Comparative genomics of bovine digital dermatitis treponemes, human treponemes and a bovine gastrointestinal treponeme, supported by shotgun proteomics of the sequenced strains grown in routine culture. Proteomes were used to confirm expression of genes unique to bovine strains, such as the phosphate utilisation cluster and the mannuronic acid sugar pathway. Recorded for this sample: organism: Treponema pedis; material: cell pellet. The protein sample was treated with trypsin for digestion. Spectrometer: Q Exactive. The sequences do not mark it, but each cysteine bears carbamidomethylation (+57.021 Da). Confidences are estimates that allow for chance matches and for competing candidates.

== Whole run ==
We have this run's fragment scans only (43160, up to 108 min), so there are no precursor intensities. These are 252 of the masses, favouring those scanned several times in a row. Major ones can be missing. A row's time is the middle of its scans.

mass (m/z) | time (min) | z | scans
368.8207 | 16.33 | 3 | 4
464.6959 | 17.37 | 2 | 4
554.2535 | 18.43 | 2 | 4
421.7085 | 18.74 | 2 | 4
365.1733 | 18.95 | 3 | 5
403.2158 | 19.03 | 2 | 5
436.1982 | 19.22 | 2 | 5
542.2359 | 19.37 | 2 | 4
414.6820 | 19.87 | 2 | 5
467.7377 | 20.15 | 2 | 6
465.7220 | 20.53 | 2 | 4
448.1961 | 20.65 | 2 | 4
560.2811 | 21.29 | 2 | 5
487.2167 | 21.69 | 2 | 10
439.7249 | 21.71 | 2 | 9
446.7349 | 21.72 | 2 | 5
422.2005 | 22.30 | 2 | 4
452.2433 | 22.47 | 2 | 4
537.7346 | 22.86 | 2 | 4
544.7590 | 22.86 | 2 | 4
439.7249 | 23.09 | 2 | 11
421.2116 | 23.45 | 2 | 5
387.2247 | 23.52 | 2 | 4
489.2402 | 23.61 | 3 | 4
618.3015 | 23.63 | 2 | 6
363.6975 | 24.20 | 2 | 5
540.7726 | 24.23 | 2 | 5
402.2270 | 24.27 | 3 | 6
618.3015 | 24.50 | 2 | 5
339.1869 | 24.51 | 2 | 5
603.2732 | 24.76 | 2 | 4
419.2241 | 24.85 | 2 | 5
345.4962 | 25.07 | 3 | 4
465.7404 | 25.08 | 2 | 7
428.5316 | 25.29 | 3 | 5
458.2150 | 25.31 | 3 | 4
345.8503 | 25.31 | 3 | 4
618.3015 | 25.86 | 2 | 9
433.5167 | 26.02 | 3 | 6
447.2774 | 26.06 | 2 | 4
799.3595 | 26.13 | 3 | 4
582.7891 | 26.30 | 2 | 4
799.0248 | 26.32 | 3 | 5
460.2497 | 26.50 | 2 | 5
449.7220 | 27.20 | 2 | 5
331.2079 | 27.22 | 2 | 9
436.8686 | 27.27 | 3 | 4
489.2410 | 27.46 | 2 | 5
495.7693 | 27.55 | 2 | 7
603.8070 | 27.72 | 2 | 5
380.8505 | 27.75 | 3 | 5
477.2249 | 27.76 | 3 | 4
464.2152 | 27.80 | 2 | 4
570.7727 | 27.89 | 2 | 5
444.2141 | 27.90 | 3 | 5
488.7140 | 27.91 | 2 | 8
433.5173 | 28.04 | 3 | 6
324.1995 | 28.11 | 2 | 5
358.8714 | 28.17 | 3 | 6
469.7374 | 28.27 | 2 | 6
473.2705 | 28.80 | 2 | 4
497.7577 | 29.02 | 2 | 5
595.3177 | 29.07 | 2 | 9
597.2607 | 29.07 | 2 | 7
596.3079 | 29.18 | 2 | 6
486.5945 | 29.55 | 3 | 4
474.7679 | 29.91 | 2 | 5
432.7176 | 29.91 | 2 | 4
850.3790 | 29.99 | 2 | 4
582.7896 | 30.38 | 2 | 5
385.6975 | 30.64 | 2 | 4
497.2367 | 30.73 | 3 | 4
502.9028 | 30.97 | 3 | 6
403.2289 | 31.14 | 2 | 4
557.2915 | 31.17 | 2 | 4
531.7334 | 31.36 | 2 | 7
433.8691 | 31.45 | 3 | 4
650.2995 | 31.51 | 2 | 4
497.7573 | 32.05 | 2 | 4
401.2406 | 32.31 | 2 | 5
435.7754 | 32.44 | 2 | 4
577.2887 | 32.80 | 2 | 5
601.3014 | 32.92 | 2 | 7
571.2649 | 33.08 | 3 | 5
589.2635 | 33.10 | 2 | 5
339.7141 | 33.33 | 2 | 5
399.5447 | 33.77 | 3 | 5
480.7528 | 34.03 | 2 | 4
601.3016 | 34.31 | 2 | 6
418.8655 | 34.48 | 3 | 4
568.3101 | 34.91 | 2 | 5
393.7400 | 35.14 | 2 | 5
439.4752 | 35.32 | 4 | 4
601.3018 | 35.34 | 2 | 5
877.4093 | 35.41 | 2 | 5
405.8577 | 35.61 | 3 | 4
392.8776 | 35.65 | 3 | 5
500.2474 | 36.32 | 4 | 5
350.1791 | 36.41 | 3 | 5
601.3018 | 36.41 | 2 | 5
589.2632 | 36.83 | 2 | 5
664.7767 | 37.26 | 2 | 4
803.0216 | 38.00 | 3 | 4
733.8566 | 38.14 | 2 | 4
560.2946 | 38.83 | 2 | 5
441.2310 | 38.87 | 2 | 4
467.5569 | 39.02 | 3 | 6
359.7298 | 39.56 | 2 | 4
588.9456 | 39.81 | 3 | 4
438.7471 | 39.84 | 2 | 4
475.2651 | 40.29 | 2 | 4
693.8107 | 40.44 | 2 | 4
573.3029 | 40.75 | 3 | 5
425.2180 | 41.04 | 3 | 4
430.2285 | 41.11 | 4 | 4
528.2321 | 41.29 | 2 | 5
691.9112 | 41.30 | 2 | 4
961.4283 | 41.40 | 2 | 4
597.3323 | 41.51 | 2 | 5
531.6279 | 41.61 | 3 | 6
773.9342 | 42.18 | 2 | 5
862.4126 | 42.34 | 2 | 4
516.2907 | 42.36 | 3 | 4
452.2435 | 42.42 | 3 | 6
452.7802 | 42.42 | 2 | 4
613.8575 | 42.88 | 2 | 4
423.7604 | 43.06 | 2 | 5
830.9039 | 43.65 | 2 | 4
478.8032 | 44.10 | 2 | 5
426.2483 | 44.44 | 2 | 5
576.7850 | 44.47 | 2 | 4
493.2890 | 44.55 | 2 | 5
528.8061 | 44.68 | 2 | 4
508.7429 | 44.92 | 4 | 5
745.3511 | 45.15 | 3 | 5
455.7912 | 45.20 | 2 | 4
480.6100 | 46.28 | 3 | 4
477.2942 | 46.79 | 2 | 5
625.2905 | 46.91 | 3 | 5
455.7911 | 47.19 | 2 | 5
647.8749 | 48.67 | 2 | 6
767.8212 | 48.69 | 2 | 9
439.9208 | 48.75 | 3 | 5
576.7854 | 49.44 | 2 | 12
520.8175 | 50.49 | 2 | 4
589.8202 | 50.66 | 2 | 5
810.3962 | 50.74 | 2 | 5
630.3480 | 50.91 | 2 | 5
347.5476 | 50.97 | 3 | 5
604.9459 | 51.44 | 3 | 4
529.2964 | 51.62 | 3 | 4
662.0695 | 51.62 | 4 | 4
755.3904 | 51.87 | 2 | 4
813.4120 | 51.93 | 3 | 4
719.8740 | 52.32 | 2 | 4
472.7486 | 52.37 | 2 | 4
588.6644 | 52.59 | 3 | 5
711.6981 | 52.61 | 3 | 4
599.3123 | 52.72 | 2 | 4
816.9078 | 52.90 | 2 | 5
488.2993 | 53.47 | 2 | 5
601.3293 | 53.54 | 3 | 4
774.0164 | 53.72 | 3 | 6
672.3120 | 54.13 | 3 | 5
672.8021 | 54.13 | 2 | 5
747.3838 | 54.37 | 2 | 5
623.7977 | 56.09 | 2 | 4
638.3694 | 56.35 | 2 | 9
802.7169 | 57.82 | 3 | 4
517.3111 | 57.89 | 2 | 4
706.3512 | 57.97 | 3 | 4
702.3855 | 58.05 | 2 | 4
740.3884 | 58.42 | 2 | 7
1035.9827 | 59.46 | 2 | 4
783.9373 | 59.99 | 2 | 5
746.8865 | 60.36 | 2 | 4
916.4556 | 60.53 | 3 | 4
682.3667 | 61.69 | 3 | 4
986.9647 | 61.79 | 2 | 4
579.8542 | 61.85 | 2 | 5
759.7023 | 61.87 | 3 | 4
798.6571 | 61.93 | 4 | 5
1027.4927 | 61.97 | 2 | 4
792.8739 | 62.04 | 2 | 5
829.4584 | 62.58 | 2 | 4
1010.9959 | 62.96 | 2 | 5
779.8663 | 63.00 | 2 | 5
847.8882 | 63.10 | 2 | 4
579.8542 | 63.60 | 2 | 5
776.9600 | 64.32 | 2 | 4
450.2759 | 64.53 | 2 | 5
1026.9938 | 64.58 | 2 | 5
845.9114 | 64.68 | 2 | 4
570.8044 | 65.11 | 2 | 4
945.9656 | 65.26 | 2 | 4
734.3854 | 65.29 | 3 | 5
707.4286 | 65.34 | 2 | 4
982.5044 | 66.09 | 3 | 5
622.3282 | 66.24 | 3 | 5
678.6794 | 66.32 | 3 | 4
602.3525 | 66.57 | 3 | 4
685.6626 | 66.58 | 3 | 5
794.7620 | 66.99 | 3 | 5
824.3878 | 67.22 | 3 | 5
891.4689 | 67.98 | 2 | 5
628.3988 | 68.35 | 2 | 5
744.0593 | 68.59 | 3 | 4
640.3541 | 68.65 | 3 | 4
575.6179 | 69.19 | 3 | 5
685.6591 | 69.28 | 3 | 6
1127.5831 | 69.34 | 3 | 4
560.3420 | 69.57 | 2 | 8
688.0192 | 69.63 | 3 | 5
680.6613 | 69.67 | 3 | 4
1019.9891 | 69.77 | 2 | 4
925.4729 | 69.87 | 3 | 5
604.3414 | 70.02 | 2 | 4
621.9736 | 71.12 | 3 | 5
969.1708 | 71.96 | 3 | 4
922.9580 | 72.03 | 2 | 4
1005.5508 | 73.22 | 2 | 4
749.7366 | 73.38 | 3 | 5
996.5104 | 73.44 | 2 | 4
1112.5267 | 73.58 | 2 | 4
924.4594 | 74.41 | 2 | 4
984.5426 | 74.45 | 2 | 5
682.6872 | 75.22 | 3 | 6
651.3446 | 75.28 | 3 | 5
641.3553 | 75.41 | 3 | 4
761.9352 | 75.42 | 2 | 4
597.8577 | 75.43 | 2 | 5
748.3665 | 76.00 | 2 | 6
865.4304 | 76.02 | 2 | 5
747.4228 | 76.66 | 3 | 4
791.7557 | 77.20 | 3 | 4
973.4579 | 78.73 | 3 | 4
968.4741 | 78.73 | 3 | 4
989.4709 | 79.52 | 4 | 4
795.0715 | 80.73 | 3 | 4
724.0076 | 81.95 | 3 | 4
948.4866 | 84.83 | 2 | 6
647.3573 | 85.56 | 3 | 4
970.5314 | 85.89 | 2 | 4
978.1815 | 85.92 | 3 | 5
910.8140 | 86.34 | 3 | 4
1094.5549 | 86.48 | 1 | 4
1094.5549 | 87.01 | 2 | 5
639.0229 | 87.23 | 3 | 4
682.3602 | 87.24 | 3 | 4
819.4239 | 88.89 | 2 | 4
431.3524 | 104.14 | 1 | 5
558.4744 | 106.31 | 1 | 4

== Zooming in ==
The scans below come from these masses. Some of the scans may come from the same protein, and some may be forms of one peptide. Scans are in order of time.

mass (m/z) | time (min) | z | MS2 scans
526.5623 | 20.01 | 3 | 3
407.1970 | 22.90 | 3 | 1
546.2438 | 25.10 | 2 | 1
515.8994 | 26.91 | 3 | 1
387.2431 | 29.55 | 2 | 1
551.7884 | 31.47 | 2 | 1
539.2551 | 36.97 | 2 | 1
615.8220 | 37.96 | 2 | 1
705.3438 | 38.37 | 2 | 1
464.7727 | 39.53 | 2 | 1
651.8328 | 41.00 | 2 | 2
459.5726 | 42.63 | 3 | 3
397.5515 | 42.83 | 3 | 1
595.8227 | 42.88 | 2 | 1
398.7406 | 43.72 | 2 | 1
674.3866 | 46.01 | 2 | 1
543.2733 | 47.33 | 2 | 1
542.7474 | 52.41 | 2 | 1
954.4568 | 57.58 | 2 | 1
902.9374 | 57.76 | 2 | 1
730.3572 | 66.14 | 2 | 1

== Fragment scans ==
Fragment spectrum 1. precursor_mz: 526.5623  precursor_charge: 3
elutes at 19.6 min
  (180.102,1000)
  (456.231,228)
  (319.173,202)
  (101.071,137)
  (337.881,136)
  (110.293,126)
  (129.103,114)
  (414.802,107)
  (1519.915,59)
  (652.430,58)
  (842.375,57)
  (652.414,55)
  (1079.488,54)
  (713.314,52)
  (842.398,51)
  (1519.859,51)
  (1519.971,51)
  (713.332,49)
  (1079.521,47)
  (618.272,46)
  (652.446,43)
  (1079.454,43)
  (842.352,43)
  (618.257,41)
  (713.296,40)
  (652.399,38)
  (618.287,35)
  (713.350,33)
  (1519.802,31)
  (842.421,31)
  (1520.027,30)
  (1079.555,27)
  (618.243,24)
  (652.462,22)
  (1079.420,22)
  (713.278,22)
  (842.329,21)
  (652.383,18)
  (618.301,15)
Labelled peaks: imm. Q 101.071, y3 319.173, y4 456.231, y6 713.332, y7 842.375
Match: LM[Oxidation]EAM[Oxidation]QEQEHGSR
Assignment confidence: good

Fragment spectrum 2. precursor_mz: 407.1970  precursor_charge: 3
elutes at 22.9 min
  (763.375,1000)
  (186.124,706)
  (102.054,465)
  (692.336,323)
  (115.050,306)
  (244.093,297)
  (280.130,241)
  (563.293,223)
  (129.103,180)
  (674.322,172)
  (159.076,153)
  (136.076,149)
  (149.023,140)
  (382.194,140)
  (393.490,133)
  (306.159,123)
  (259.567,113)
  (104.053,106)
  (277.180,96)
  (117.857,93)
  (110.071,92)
Labelled peaks: imm. E 102.054, imm. M 104.053, b2 115.050, y1-18 129.103, b3 244.093, y6(2+) 382.194, y4 563.293, y5-18 674.322, y5 692.336, y6 763.375
Match: GGENVAEEMRK
Assignment confidence: firm

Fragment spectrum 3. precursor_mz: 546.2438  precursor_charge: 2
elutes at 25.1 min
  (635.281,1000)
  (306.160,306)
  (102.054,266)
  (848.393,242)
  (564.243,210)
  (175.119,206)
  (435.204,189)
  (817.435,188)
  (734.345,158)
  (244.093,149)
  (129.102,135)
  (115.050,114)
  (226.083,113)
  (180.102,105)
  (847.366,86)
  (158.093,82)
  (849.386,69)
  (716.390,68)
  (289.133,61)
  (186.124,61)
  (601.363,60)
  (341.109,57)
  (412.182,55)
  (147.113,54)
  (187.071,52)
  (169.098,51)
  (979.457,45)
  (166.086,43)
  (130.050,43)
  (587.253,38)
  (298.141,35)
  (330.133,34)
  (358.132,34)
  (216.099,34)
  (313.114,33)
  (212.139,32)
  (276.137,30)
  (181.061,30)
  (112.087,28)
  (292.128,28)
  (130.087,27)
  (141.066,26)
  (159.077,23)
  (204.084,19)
Against scan 2, the neutral mass is about 128.10 Da lighter. The peaks in common include that scan's b2 and b3. Shifted by that mass: scan 2's y4 to 435.204 (y3 here), y5 to 564.243 (y4 here), y6 to 635.281 (y5 here).
Labelled peaks: imm. E 102.054, imm. R-17 112.087, b2 115.050, y1-17 158.093, GE-28 internal 159.077, y1 175.119, GE internal 187.071, a3 216.099, b3-18 226.083, b3 244.093, y2-17 289.133, y2 306.160, b4-17 341.109, b4 358.132, y3 435.204, y4 564.243, y5 635.281, y6 734.345, y7 848.393
Match: GGENVAEEMR
Assignment confidence: firm

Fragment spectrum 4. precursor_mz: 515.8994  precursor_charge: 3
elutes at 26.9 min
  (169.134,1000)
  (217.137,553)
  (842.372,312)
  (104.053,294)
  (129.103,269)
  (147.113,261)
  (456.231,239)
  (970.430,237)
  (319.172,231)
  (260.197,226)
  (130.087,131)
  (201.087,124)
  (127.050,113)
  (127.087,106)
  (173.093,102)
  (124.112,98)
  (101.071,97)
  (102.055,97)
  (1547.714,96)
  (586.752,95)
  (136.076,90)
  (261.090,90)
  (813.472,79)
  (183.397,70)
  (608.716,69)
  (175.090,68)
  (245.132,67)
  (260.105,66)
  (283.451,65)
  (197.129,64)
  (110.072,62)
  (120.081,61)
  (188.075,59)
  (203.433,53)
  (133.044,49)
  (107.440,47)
Relative to scan 1, this peptide measures about 31.99 Da lighter. Shared peaks include that scan's y3, y4 and y7.
Labelled peaks: imm. Q 101.071, imm. E 102.055, imm. M 104.053, imm. H 110.072, a2 217.137, b2 245.132, y3 319.172, y4 456.231, y10(2+) 586.752, y7 842.372, y8 970.430
Match: LMEAMQEQEHGSR
Assignment confidence: firm

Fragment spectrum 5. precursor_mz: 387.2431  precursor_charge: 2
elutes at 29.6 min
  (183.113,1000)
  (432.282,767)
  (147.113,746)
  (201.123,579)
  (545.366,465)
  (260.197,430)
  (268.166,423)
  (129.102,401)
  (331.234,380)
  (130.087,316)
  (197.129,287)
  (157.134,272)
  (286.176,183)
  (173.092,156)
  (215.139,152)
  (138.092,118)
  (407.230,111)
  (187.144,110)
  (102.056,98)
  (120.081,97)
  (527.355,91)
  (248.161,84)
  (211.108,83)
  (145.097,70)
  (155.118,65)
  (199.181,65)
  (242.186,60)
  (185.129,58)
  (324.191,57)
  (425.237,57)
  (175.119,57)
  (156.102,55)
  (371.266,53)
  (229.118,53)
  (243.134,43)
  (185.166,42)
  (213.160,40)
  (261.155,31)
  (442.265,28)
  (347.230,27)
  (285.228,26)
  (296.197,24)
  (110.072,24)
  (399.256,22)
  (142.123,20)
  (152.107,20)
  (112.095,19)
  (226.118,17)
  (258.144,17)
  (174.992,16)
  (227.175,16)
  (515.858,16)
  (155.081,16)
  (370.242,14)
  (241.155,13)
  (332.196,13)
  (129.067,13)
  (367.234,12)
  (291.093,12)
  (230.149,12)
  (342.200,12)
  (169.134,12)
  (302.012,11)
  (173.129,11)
Labelled peaks: a1 102.056, y1-18 129.102, y1-17 130.087, TA-28 internal 145.097, y1 147.113, TA-18 internal 155.081, AI-28 internal 157.134, TA internal 173.092, AI internal 185.129, VL-28 internal 185.166, LT-28 internal 187.144, LT-18 internal 197.129, a2 201.123, b2-18 211.108, VL internal 213.160, LT internal 215.139, b2 229.118, y2-18 242.186, y2 260.197, LTA-18 internal 268.166, LTA internal 286.176, b3-18 324.191, y3 331.234, b3 342.200, b4-18 425.237, y4 432.282, y5-18 527.355, y5 545.366
Match: EVLTAIK
Assignment confidence: fair

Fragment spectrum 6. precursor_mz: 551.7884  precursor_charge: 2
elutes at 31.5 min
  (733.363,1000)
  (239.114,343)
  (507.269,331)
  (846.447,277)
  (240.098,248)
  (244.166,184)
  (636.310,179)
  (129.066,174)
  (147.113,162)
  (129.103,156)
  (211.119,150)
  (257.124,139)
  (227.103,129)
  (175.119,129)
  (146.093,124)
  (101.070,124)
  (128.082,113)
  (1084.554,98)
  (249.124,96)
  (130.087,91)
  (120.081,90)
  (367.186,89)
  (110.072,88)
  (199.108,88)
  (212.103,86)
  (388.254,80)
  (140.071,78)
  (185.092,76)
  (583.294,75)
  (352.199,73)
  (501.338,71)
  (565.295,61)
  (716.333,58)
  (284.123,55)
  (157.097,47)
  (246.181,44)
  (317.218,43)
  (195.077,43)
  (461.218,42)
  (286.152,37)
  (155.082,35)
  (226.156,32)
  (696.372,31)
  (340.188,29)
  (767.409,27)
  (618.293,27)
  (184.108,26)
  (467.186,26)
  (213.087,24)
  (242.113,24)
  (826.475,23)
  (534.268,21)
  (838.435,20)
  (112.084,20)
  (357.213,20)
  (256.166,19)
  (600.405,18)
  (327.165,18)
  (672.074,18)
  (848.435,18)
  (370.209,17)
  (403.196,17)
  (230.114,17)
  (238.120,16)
Labelled peaks: a1 101.070, imm. F 120.081, y1 175.119, PE-28 internal 199.108, PE internal 227.103, b2-18 239.114, b2-17 240.098, b2 257.124, PEG internal 284.123, y2-17 286.152, LPE internal 340.188, b3-18 352.199, y6(2+) 367.186, b3 370.209, y4 507.269, y5 636.310, y6-17 716.333, y6 733.363, y7 846.447
Match: QQLPEGFQR
Assignment confidence: firm
Likely interfering peptide: QTANSVIAAVK, 2+, precursor 551.32. Ions: y1 147.113, b2 230.114, y2 246.181, y3 317.218, y4 388.254, y5 501.338, y6 600.405

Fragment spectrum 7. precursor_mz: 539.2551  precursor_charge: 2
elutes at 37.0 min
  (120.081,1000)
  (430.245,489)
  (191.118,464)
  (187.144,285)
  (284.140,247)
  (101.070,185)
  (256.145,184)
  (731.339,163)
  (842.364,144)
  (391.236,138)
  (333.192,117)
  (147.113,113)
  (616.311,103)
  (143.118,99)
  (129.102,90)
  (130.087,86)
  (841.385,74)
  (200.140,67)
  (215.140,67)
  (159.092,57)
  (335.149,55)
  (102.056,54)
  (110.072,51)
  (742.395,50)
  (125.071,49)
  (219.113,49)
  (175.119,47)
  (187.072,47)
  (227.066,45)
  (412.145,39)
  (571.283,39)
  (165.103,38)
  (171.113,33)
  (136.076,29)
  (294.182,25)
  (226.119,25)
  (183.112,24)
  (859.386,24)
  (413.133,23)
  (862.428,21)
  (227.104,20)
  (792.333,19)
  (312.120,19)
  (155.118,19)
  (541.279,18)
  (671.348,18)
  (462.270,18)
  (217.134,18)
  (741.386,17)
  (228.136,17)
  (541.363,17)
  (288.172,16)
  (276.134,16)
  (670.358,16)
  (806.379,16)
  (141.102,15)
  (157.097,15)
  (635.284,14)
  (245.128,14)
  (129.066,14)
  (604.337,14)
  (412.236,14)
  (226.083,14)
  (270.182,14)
Labelled peaks: imm. Q 101.070, imm. E 102.056, imm. F 120.081, y1-18 129.102, y1-17 130.087, y1 147.113, imm. W 159.092, GE internal 187.072, a2 191.118, b2 219.113, EP internal 227.104, PW-28 internal 256.145, FQ internal 276.134, PW internal 284.140, y2 333.192, y3-18 412.236, y3 430.245, y4-18 541.279, y5 616.311, y6 731.339, y7-18 841.385, y7-17 842.364
Match: AFQDGEPWK
Assignment confidence: firm

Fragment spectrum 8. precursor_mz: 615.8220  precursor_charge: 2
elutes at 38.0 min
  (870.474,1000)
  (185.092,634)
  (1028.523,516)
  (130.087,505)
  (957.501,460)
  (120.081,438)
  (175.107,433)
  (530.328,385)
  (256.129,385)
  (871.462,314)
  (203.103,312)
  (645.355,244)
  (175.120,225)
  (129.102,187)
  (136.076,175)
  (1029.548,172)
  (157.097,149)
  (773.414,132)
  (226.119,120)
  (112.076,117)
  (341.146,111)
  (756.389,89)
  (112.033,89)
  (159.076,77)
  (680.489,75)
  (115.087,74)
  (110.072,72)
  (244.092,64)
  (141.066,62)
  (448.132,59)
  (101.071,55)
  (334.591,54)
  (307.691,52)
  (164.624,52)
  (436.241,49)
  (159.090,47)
Labelled peaks: imm. Q 101.071, AS-18 internal 141.066, AS internal 159.076, a2 175.107, y1 175.120, b2-18 185.092, b2 203.103, PQ internal 226.119, QD internal 244.092, b3-18 256.129, PQD internal 341.146, y4 530.328, y5 645.355, y6-17 756.389, y6 773.414, y7 870.474, y8 957.501, y9 1028.523
Match: TTASPQDLLER
Assignment confidence: firm

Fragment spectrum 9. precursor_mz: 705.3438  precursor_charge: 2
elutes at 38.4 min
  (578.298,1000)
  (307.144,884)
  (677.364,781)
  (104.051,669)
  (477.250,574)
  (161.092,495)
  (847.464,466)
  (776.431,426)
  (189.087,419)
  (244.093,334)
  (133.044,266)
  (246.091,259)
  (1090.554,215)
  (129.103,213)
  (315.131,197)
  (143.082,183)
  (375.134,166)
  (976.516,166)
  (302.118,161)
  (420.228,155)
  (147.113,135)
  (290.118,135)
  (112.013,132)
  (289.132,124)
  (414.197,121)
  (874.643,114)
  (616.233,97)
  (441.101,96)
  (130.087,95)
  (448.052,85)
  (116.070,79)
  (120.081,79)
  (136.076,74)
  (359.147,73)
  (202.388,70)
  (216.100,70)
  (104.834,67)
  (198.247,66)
Labelled peaks: imm. M 104.051, y1-18 129.103, y1-17 130.087, imm. C(cam) 133.044, y1 147.113, a2 161.092, b2 189.087, NE-28 internal 216.100, NE internal 244.093, MN internal 246.091, y2-18 289.132, y2-17 290.118, b3-18 302.118, y2 307.144, NEA internal 315.131, MNE internal 375.134, NEAV internal 414.197, y3 420.228, y4 477.250, y5 578.298, b6-18 616.233, y6 677.364, y7 776.431, y8 847.464, y9 976.516, y10 1090.554
Match: TSMNEAVVTGLCK
Assignment confidence: firm

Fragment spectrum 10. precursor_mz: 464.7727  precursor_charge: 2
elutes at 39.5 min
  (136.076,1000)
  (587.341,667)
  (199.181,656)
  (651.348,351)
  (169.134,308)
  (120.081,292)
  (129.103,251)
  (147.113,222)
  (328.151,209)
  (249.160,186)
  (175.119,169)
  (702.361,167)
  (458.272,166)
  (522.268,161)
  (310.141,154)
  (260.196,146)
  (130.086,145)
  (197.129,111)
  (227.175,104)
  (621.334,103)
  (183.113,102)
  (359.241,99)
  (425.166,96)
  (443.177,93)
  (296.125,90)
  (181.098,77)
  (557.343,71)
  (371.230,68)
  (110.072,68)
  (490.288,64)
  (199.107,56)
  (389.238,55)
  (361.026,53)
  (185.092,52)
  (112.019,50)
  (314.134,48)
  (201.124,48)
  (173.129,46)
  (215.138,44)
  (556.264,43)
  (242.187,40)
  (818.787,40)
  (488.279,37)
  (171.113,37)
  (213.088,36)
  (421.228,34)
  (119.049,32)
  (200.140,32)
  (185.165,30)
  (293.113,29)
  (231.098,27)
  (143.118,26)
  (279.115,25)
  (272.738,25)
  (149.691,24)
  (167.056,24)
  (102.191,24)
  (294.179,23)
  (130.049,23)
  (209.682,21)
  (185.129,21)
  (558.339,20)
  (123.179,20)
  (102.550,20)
Labelled peaks: y1-18 129.103, y1-17 130.086, y1 147.113, a2 199.181, b2 227.175, y2-18 242.187, y2 260.196, y5(2+) 294.179, DPT-18 internal 296.125, PTE-18 internal 310.141, DPT internal 314.134, PTE internal 328.151, y3-18 371.230, y3 389.238, DPTE internal 443.177, y4 490.288, y5 587.341, y6 702.361
Match: LLDPTELK
Assignment confidence: firm

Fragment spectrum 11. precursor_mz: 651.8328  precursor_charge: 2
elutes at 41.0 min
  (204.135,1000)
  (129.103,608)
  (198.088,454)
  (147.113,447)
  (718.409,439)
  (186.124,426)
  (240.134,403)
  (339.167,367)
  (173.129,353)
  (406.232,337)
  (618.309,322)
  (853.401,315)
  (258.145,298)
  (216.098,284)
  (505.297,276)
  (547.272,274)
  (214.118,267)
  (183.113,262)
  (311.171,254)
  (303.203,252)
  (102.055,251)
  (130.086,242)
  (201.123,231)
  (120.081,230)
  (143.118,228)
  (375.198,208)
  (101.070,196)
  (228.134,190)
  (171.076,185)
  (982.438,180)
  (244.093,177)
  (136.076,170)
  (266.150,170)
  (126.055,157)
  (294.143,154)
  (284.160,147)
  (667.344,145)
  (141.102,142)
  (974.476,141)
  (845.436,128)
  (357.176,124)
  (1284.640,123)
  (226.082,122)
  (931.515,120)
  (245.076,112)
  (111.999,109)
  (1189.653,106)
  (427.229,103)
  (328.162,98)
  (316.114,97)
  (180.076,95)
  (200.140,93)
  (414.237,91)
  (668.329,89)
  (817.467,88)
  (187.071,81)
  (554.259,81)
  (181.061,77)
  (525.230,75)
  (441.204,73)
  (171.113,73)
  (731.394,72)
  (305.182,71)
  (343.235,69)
Labelled peaks: a1 101.070, imm. E 102.055, y1-18 129.103, y1-17 130.086, y1 147.113, y2-18 186.124, b2-18 198.088, y2 204.135, b2 216.098, y3 303.203, b3-18 311.171, ADE internal 316.114, IEN-18 internal 339.167, IEN internal 357.176, y4-18 414.237, y5 547.272, b5-18 554.259, y6 618.309, b6-18 667.344, b6-17 668.329, y7 731.394, y8 845.436, b8-18 853.401, y9 974.476
Match: QSIENLADEVGK
Assignment confidence: firm
Likely interfering peptide: ISGLNVNVVTSAK, 2+, precursor 651.38. Ions: b2 201.123, b3 258.145, y3 305.182, y4 406.232, y5 505.297, y7 718.409, y9 931.515

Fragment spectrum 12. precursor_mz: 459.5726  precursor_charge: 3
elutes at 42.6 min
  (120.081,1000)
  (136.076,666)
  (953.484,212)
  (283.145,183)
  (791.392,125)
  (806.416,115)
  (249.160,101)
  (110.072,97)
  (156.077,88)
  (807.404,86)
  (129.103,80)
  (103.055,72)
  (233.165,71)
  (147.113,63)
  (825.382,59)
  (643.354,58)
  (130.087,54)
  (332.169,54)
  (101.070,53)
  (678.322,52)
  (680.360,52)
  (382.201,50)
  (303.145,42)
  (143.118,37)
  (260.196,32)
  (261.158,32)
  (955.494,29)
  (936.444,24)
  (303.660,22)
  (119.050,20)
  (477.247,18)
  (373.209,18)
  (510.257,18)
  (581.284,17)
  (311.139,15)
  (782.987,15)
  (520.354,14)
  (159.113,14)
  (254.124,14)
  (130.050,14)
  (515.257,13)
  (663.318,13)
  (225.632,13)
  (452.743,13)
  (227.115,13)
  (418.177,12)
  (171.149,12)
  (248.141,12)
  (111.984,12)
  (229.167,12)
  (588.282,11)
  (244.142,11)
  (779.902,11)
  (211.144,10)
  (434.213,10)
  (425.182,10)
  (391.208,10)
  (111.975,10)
Labelled peaks: imm. F 120.081, y1-18 129.103, y1-17 130.087, imm. Y 136.076, y1 147.113, LF-28 internal 233.165, LF internal 261.158, a2 283.145, b2 311.139, y3 373.209, FYN internal 425.182, YNR internal 434.213, y7(2+) 477.247, FYNR internal 581.284, y5 643.354, y6 806.416, y7 953.484
Match: FYLFYNRPEK
Assignment confidence: tentative
Close rivals: FYIFYNRPEK [tentative]
Leucine and isoleucine cannot be told apart here.

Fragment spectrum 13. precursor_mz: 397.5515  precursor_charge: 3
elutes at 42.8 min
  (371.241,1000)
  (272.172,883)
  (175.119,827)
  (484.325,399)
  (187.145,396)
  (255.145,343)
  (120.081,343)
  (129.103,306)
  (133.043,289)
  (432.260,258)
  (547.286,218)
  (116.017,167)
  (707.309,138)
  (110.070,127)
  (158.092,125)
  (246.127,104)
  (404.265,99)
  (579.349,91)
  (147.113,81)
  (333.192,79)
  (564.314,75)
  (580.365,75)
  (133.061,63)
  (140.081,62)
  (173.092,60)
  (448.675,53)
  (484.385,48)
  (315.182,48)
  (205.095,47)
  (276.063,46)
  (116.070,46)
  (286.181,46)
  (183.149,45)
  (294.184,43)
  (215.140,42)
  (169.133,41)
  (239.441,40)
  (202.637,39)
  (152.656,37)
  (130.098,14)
Labelled peaks: imm. F 120.081, imm. C(cam) 133.043, y1-17 158.092, y1 175.119, GF internal 205.095, y2-17 255.145, y2 272.172, DC internal 276.063, b3-18 315.182, b3 333.192, y3 371.241, a4 404.265, b4 432.260, y4 484.325, b5 547.286
Match: KGFVDCIVPR
Assignment confidence: firm

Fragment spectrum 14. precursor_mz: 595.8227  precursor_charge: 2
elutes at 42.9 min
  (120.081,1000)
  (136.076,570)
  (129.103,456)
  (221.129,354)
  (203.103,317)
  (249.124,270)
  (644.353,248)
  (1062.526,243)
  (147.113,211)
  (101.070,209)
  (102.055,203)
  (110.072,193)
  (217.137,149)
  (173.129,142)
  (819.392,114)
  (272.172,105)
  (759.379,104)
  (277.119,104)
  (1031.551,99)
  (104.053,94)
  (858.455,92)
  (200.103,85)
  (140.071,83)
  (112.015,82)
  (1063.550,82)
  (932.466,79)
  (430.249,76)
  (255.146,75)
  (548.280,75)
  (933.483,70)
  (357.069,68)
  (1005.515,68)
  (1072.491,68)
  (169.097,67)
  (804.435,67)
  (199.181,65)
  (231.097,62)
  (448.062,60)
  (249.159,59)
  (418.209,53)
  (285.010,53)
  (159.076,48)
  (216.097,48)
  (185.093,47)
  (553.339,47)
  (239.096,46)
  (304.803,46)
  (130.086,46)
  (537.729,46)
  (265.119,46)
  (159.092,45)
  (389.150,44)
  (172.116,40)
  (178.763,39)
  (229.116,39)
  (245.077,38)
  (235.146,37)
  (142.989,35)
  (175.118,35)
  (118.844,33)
Labelled peaks: imm. F 120.081, b2-17 169.097, y1 175.118, y2-17 255.146, y2 272.172, DCI internal 389.150, y5 644.353, y6 759.379, y7 858.455, y8 1005.515, y9 1062.526
Match: KGFVDCIVPR
Assignment confidence: firm

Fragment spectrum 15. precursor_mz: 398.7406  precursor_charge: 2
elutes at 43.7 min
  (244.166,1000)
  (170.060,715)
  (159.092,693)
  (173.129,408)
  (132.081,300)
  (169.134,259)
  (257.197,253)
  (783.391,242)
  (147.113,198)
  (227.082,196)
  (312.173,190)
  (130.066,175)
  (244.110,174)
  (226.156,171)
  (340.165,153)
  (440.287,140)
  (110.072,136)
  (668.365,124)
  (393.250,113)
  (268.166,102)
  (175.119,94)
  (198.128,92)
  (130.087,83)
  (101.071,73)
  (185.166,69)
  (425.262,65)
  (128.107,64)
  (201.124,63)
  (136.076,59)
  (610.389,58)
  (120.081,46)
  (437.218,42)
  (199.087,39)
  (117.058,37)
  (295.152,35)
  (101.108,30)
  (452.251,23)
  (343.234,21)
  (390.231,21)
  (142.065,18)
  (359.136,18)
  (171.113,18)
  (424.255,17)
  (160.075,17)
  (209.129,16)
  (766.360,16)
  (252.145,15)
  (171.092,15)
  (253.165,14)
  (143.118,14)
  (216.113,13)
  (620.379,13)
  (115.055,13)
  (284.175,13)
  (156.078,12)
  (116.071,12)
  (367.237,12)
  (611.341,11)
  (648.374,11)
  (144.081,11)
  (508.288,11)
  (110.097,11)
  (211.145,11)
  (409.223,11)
Labelled peaks: imm. K 101.108, y1-17 130.087, y1 147.113, imm. W 159.092, a2 216.113, y2-18 226.156, b2 244.110, y2 244.166, GIP internal 268.166, y3 343.234, GIPV internal 367.237, y4 440.287, y6 610.389
Match: WGIPVPK
Assignment confidence: firm

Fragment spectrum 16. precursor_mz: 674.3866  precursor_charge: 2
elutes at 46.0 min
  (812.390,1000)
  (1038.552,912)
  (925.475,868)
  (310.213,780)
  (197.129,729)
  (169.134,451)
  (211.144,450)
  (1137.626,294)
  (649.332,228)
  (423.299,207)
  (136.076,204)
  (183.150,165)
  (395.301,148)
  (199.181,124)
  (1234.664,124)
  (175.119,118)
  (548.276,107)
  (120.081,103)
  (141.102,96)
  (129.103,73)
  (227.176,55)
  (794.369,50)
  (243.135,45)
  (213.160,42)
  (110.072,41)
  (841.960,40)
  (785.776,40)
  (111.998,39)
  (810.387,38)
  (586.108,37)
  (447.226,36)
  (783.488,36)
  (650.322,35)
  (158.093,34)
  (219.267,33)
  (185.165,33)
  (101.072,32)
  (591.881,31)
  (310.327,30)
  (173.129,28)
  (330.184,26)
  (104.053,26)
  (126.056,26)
Labelled peaks: imm. Y 136.076, y1-17 158.093, PV-28 internal 169.134, y1 175.119, a2 183.150, VI-28 internal 185.165, PV internal 197.129, II-28 internal 199.181, b2 211.144, VI internal 213.160, II internal 227.176, b3 310.213, a4 395.301, b4 423.299, y5 447.226, y6 548.276, y7 649.332, y8-18 794.369, y8 812.390, y9 925.475, y10 1038.552, y11 1137.626, y12 1234.664
Match: IPVIIYTTSGGAR
Assignment confidence: firm

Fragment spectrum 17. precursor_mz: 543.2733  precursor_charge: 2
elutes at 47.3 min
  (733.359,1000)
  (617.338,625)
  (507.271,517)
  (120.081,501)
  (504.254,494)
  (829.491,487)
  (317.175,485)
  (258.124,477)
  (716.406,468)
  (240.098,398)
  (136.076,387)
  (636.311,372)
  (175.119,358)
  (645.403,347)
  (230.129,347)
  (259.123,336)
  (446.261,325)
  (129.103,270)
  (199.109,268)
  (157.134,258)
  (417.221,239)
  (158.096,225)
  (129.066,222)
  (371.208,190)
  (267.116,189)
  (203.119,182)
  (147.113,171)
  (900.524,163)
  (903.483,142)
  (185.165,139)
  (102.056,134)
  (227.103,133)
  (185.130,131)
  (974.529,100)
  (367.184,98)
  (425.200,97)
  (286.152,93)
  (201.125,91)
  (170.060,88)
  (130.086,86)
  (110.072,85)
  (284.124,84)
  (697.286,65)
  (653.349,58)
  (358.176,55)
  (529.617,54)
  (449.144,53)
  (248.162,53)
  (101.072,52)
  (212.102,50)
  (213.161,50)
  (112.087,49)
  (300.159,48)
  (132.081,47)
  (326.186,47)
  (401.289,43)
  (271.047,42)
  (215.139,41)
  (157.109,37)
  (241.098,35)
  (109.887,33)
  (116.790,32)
Relative to scan 6, this peptide measures about 17.03 Da lighter. Shared peaks include that scan's y1, y4, y6 and y6(2+). Moved by the same mass: scan 6's b2 to 240.098.
Labelled peaks: imm. Q 101.072, imm. E 102.056, imm. R-17 112.087, imm. F 120.081, y1-18 157.109, y1 175.119, a2 212.102, b2 240.098, PEG internal 284.124, y2-17 286.152, y6-18(2+) 358.176, y6(2+) 367.184, y4 507.271, b6 636.311, y6 733.359
Match: [Gln->pyro-Glu]-QQLPEGFQR
Assignment confidence: firm
Likely interfering peptide: WALVLSGGGAR, 2+, precursor 543.81. Ions: b2 258.124, b3 371.208, y5 417.221, y6 504.254, y7 617.338, y8 716.406, y9 829.491, y10 900.524

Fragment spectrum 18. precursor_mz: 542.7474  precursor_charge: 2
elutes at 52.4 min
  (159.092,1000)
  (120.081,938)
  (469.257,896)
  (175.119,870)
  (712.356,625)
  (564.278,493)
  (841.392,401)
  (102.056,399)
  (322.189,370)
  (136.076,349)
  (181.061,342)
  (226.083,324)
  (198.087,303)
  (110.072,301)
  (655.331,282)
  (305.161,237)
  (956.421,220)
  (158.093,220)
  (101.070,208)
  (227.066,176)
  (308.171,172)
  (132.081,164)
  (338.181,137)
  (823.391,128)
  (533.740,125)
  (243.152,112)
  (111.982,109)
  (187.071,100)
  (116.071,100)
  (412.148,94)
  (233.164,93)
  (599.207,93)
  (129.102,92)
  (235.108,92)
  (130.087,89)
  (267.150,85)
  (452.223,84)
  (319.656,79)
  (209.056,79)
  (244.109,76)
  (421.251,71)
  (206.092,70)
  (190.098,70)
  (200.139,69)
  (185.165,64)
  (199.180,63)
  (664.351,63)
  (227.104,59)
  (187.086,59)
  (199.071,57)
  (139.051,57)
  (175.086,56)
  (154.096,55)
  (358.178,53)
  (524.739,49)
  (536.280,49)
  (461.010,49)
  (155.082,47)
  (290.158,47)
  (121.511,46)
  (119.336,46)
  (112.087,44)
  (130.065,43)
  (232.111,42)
Labelled peaks: a1 101.070, imm. E 102.056, imm. R-17 112.087, imm. F 120.081, y1-17 158.093, imm. W 159.092, y1 175.119, EG internal 187.071, b2-18 226.083, b2-17 227.066, GW internal 244.109, y2-17 305.161, y4-17(2+) 319.656, y2 322.189, b4-18 412.148, y3-17 452.223, y3 469.257, p-18(2+) 533.740, b5-17 599.207, y4 655.331, y5 712.356, y6-18 823.391, y6 841.392, y7 956.421
Match: QDEGWFFR
Assignment confidence: firm

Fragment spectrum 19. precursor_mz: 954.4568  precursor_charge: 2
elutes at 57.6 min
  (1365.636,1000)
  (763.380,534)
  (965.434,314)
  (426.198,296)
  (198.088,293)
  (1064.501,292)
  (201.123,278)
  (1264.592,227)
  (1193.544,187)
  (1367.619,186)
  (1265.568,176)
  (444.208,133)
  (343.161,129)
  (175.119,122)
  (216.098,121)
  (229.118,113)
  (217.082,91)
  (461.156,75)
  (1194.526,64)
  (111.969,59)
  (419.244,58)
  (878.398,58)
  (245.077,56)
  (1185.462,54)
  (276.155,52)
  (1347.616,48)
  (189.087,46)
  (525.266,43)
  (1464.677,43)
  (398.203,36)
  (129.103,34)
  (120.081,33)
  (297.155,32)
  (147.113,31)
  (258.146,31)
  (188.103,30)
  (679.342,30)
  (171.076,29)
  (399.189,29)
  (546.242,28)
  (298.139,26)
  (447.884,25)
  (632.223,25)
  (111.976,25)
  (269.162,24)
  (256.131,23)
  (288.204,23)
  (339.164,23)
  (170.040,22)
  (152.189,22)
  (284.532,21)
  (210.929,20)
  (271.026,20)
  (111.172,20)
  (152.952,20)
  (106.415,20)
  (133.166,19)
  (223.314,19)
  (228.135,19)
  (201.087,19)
Labelled peaks: y1 175.119, NT-28 internal 188.103, NT-18 internal 198.088, AE internal 201.087, a2 201.123, NT internal 216.098, IN internal 228.135, b2 229.118, y2 288.204, b3 343.161, y3 419.244, b4-18 426.198, b4 444.208, b5-18 525.266, y7 763.380, y8 878.398, y9 965.434, y10 1064.501, y11 1193.544, y12 1264.592, y13-18 1347.616, y13 1365.636, y14 1464.677
Match: DINTVTAEVSDGSAEMLR
Assignment confidence: firm

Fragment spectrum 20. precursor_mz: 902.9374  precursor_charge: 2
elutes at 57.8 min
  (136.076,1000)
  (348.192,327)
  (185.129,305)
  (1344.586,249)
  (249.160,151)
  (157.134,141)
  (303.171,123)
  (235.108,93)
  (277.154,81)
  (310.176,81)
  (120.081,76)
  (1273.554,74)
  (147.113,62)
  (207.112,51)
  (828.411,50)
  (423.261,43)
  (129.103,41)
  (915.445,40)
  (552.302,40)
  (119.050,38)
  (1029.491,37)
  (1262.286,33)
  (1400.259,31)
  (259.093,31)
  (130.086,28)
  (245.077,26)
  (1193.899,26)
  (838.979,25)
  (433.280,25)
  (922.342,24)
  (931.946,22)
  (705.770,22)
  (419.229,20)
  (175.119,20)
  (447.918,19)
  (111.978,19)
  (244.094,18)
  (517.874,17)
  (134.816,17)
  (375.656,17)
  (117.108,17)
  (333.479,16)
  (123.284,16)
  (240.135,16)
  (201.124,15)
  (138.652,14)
Labelled peaks: imm. F 120.081, y1-18 129.103, y1-17 130.086, imm. Y 136.076, y1 147.113, a2 157.134, b2 185.129, AY-28 internal 207.112, AY internal 235.108, EN internal 244.094, DE internal 245.077, YL-28 internal 249.160, EE internal 259.093, YL internal 277.154, y2 310.176, b3 348.192, AYLA internal 419.229, y3 423.261, y4 552.302, y6 828.411, y7 915.445, y8 1029.491, y10 1273.554, y11 1344.586
Match: IAYLADENSFEELYK
Assignment confidence: firm

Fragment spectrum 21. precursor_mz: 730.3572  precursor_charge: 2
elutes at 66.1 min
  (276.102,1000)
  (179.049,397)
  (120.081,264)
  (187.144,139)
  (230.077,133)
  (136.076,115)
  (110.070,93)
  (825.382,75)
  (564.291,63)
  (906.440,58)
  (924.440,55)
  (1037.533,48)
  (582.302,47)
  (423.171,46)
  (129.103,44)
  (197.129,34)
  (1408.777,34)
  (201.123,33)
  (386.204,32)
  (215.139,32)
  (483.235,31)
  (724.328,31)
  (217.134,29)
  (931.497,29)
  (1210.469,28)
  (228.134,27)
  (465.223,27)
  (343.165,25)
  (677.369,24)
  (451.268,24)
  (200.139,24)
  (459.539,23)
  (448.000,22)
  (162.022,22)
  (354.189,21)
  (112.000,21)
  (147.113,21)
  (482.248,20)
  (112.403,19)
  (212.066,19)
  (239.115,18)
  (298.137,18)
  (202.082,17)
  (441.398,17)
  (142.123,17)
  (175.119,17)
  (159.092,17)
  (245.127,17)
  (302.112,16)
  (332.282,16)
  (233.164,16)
Labelled peaks: imm. H 110.070, imm. F 120.081, y1 179.049, NI-28 internal 200.139, TV internal 201.123, a2 202.082, b2-18 212.066, PF-28 internal 217.134, NI internal 228.134, b2 230.077, HT internal 239.115, PF internal 245.127, y2 276.102, b3 343.165, y3 423.171, HTVI internal 451.268, PFHT internal 483.235, PFHTV internal 582.302, b6 724.328, b7 825.382, b8-18 906.440, b8 924.440, b9 1037.533
Match: DNIPFHTVIFPC
Assignment confidence: firm

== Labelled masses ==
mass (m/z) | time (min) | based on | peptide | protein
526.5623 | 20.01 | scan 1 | LM[Oxidation]EAM[Oxidation]QEQEHGSR | Methyl-accepting chemotaxis protein (S6A117)
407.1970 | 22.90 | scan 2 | GGENVAEEMRK | Methyl-accepting chemotaxis protein (S6A117)
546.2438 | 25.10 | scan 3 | GGENVAEEMR | Methyl-accepting chemotaxis protein (S6A117)
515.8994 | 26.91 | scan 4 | LMEAMQEQEHGSR | Methyl-accepting chemotaxis protein (S6A117)
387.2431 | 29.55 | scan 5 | EVLTAIK (uncertain) | Methyl-accepting chemotaxis protein (S6A117), if the peptide is right
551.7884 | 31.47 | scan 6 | QQLPEGFQR | accD
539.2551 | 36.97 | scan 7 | AFQDGEPWK | metG
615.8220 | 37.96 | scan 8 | TTASPQDLLER | Lipoprotein (S6A8M0)
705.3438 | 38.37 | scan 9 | TSMNEAVVTGLCK | accD
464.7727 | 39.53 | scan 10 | LLDPTELK | metG
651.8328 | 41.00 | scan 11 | QSIENLADEVGK | Methyl-accepting chemotaxis protein (S6A117)
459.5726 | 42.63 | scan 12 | FYLFYNRPEK (I or L uncertain) | metG
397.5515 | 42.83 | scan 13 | KGFVDCIVPR | accD
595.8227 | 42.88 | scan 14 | KGFVDCIVPR | accD
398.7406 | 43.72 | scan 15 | WGIPVPK | metG
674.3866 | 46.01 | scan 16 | IPVIIYTTSGGAR | accD
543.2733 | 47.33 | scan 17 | [Gln->pyro-Glu]-QQLPEGFQR | accD
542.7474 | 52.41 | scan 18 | QDEGWFFR | Lipoprotein (S6A8M0)
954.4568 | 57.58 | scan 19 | DINTVTAEVSDGSAEMLR | Methyl-accepting chemotaxis protein (S6A117)
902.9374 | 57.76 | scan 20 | IAYLADENSFEELYK | accD
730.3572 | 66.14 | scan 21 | DNIPFHTVIFPC | metG

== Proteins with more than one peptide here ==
- Scans 1, 2, 3, 4, 11 and 19: 5 peptides of Methyl-accepting chemotaxis protein (TPE_1979, S6A117, Treponema pedis). These scans cover residues 597-609, 617-645 and 683-694 of its 697 residues. Scan 5 may belong here too.
- Scans 6, 9, 13, 14, 16, 17 and 20: 5 peptides of Acetyl-coenzyme A carboxylase carboxyl transferase subunit beta (accD, S6A8V7, Treponema pedis). These scans cover residues 37-51, 75-87, 127-139, 212-220 and 227-236 of its 263 residues.
- Scans 7, 10, 12, 15 and 21: 5 peptides of Methionine--tRNA ligase (metG, A0A0B7GWC0, Treponema phagedenis). These scans cover residues 161-168, 238-244, 296-307, 360-369 and 467-475 of its 774 residues.
- Scans 8 and 18: 2 peptides of Lipoprotein (TPE_1569, S6A8M0, Treponema pedis). These scans cover residues 400-410 and 438-445 of its 496 residues.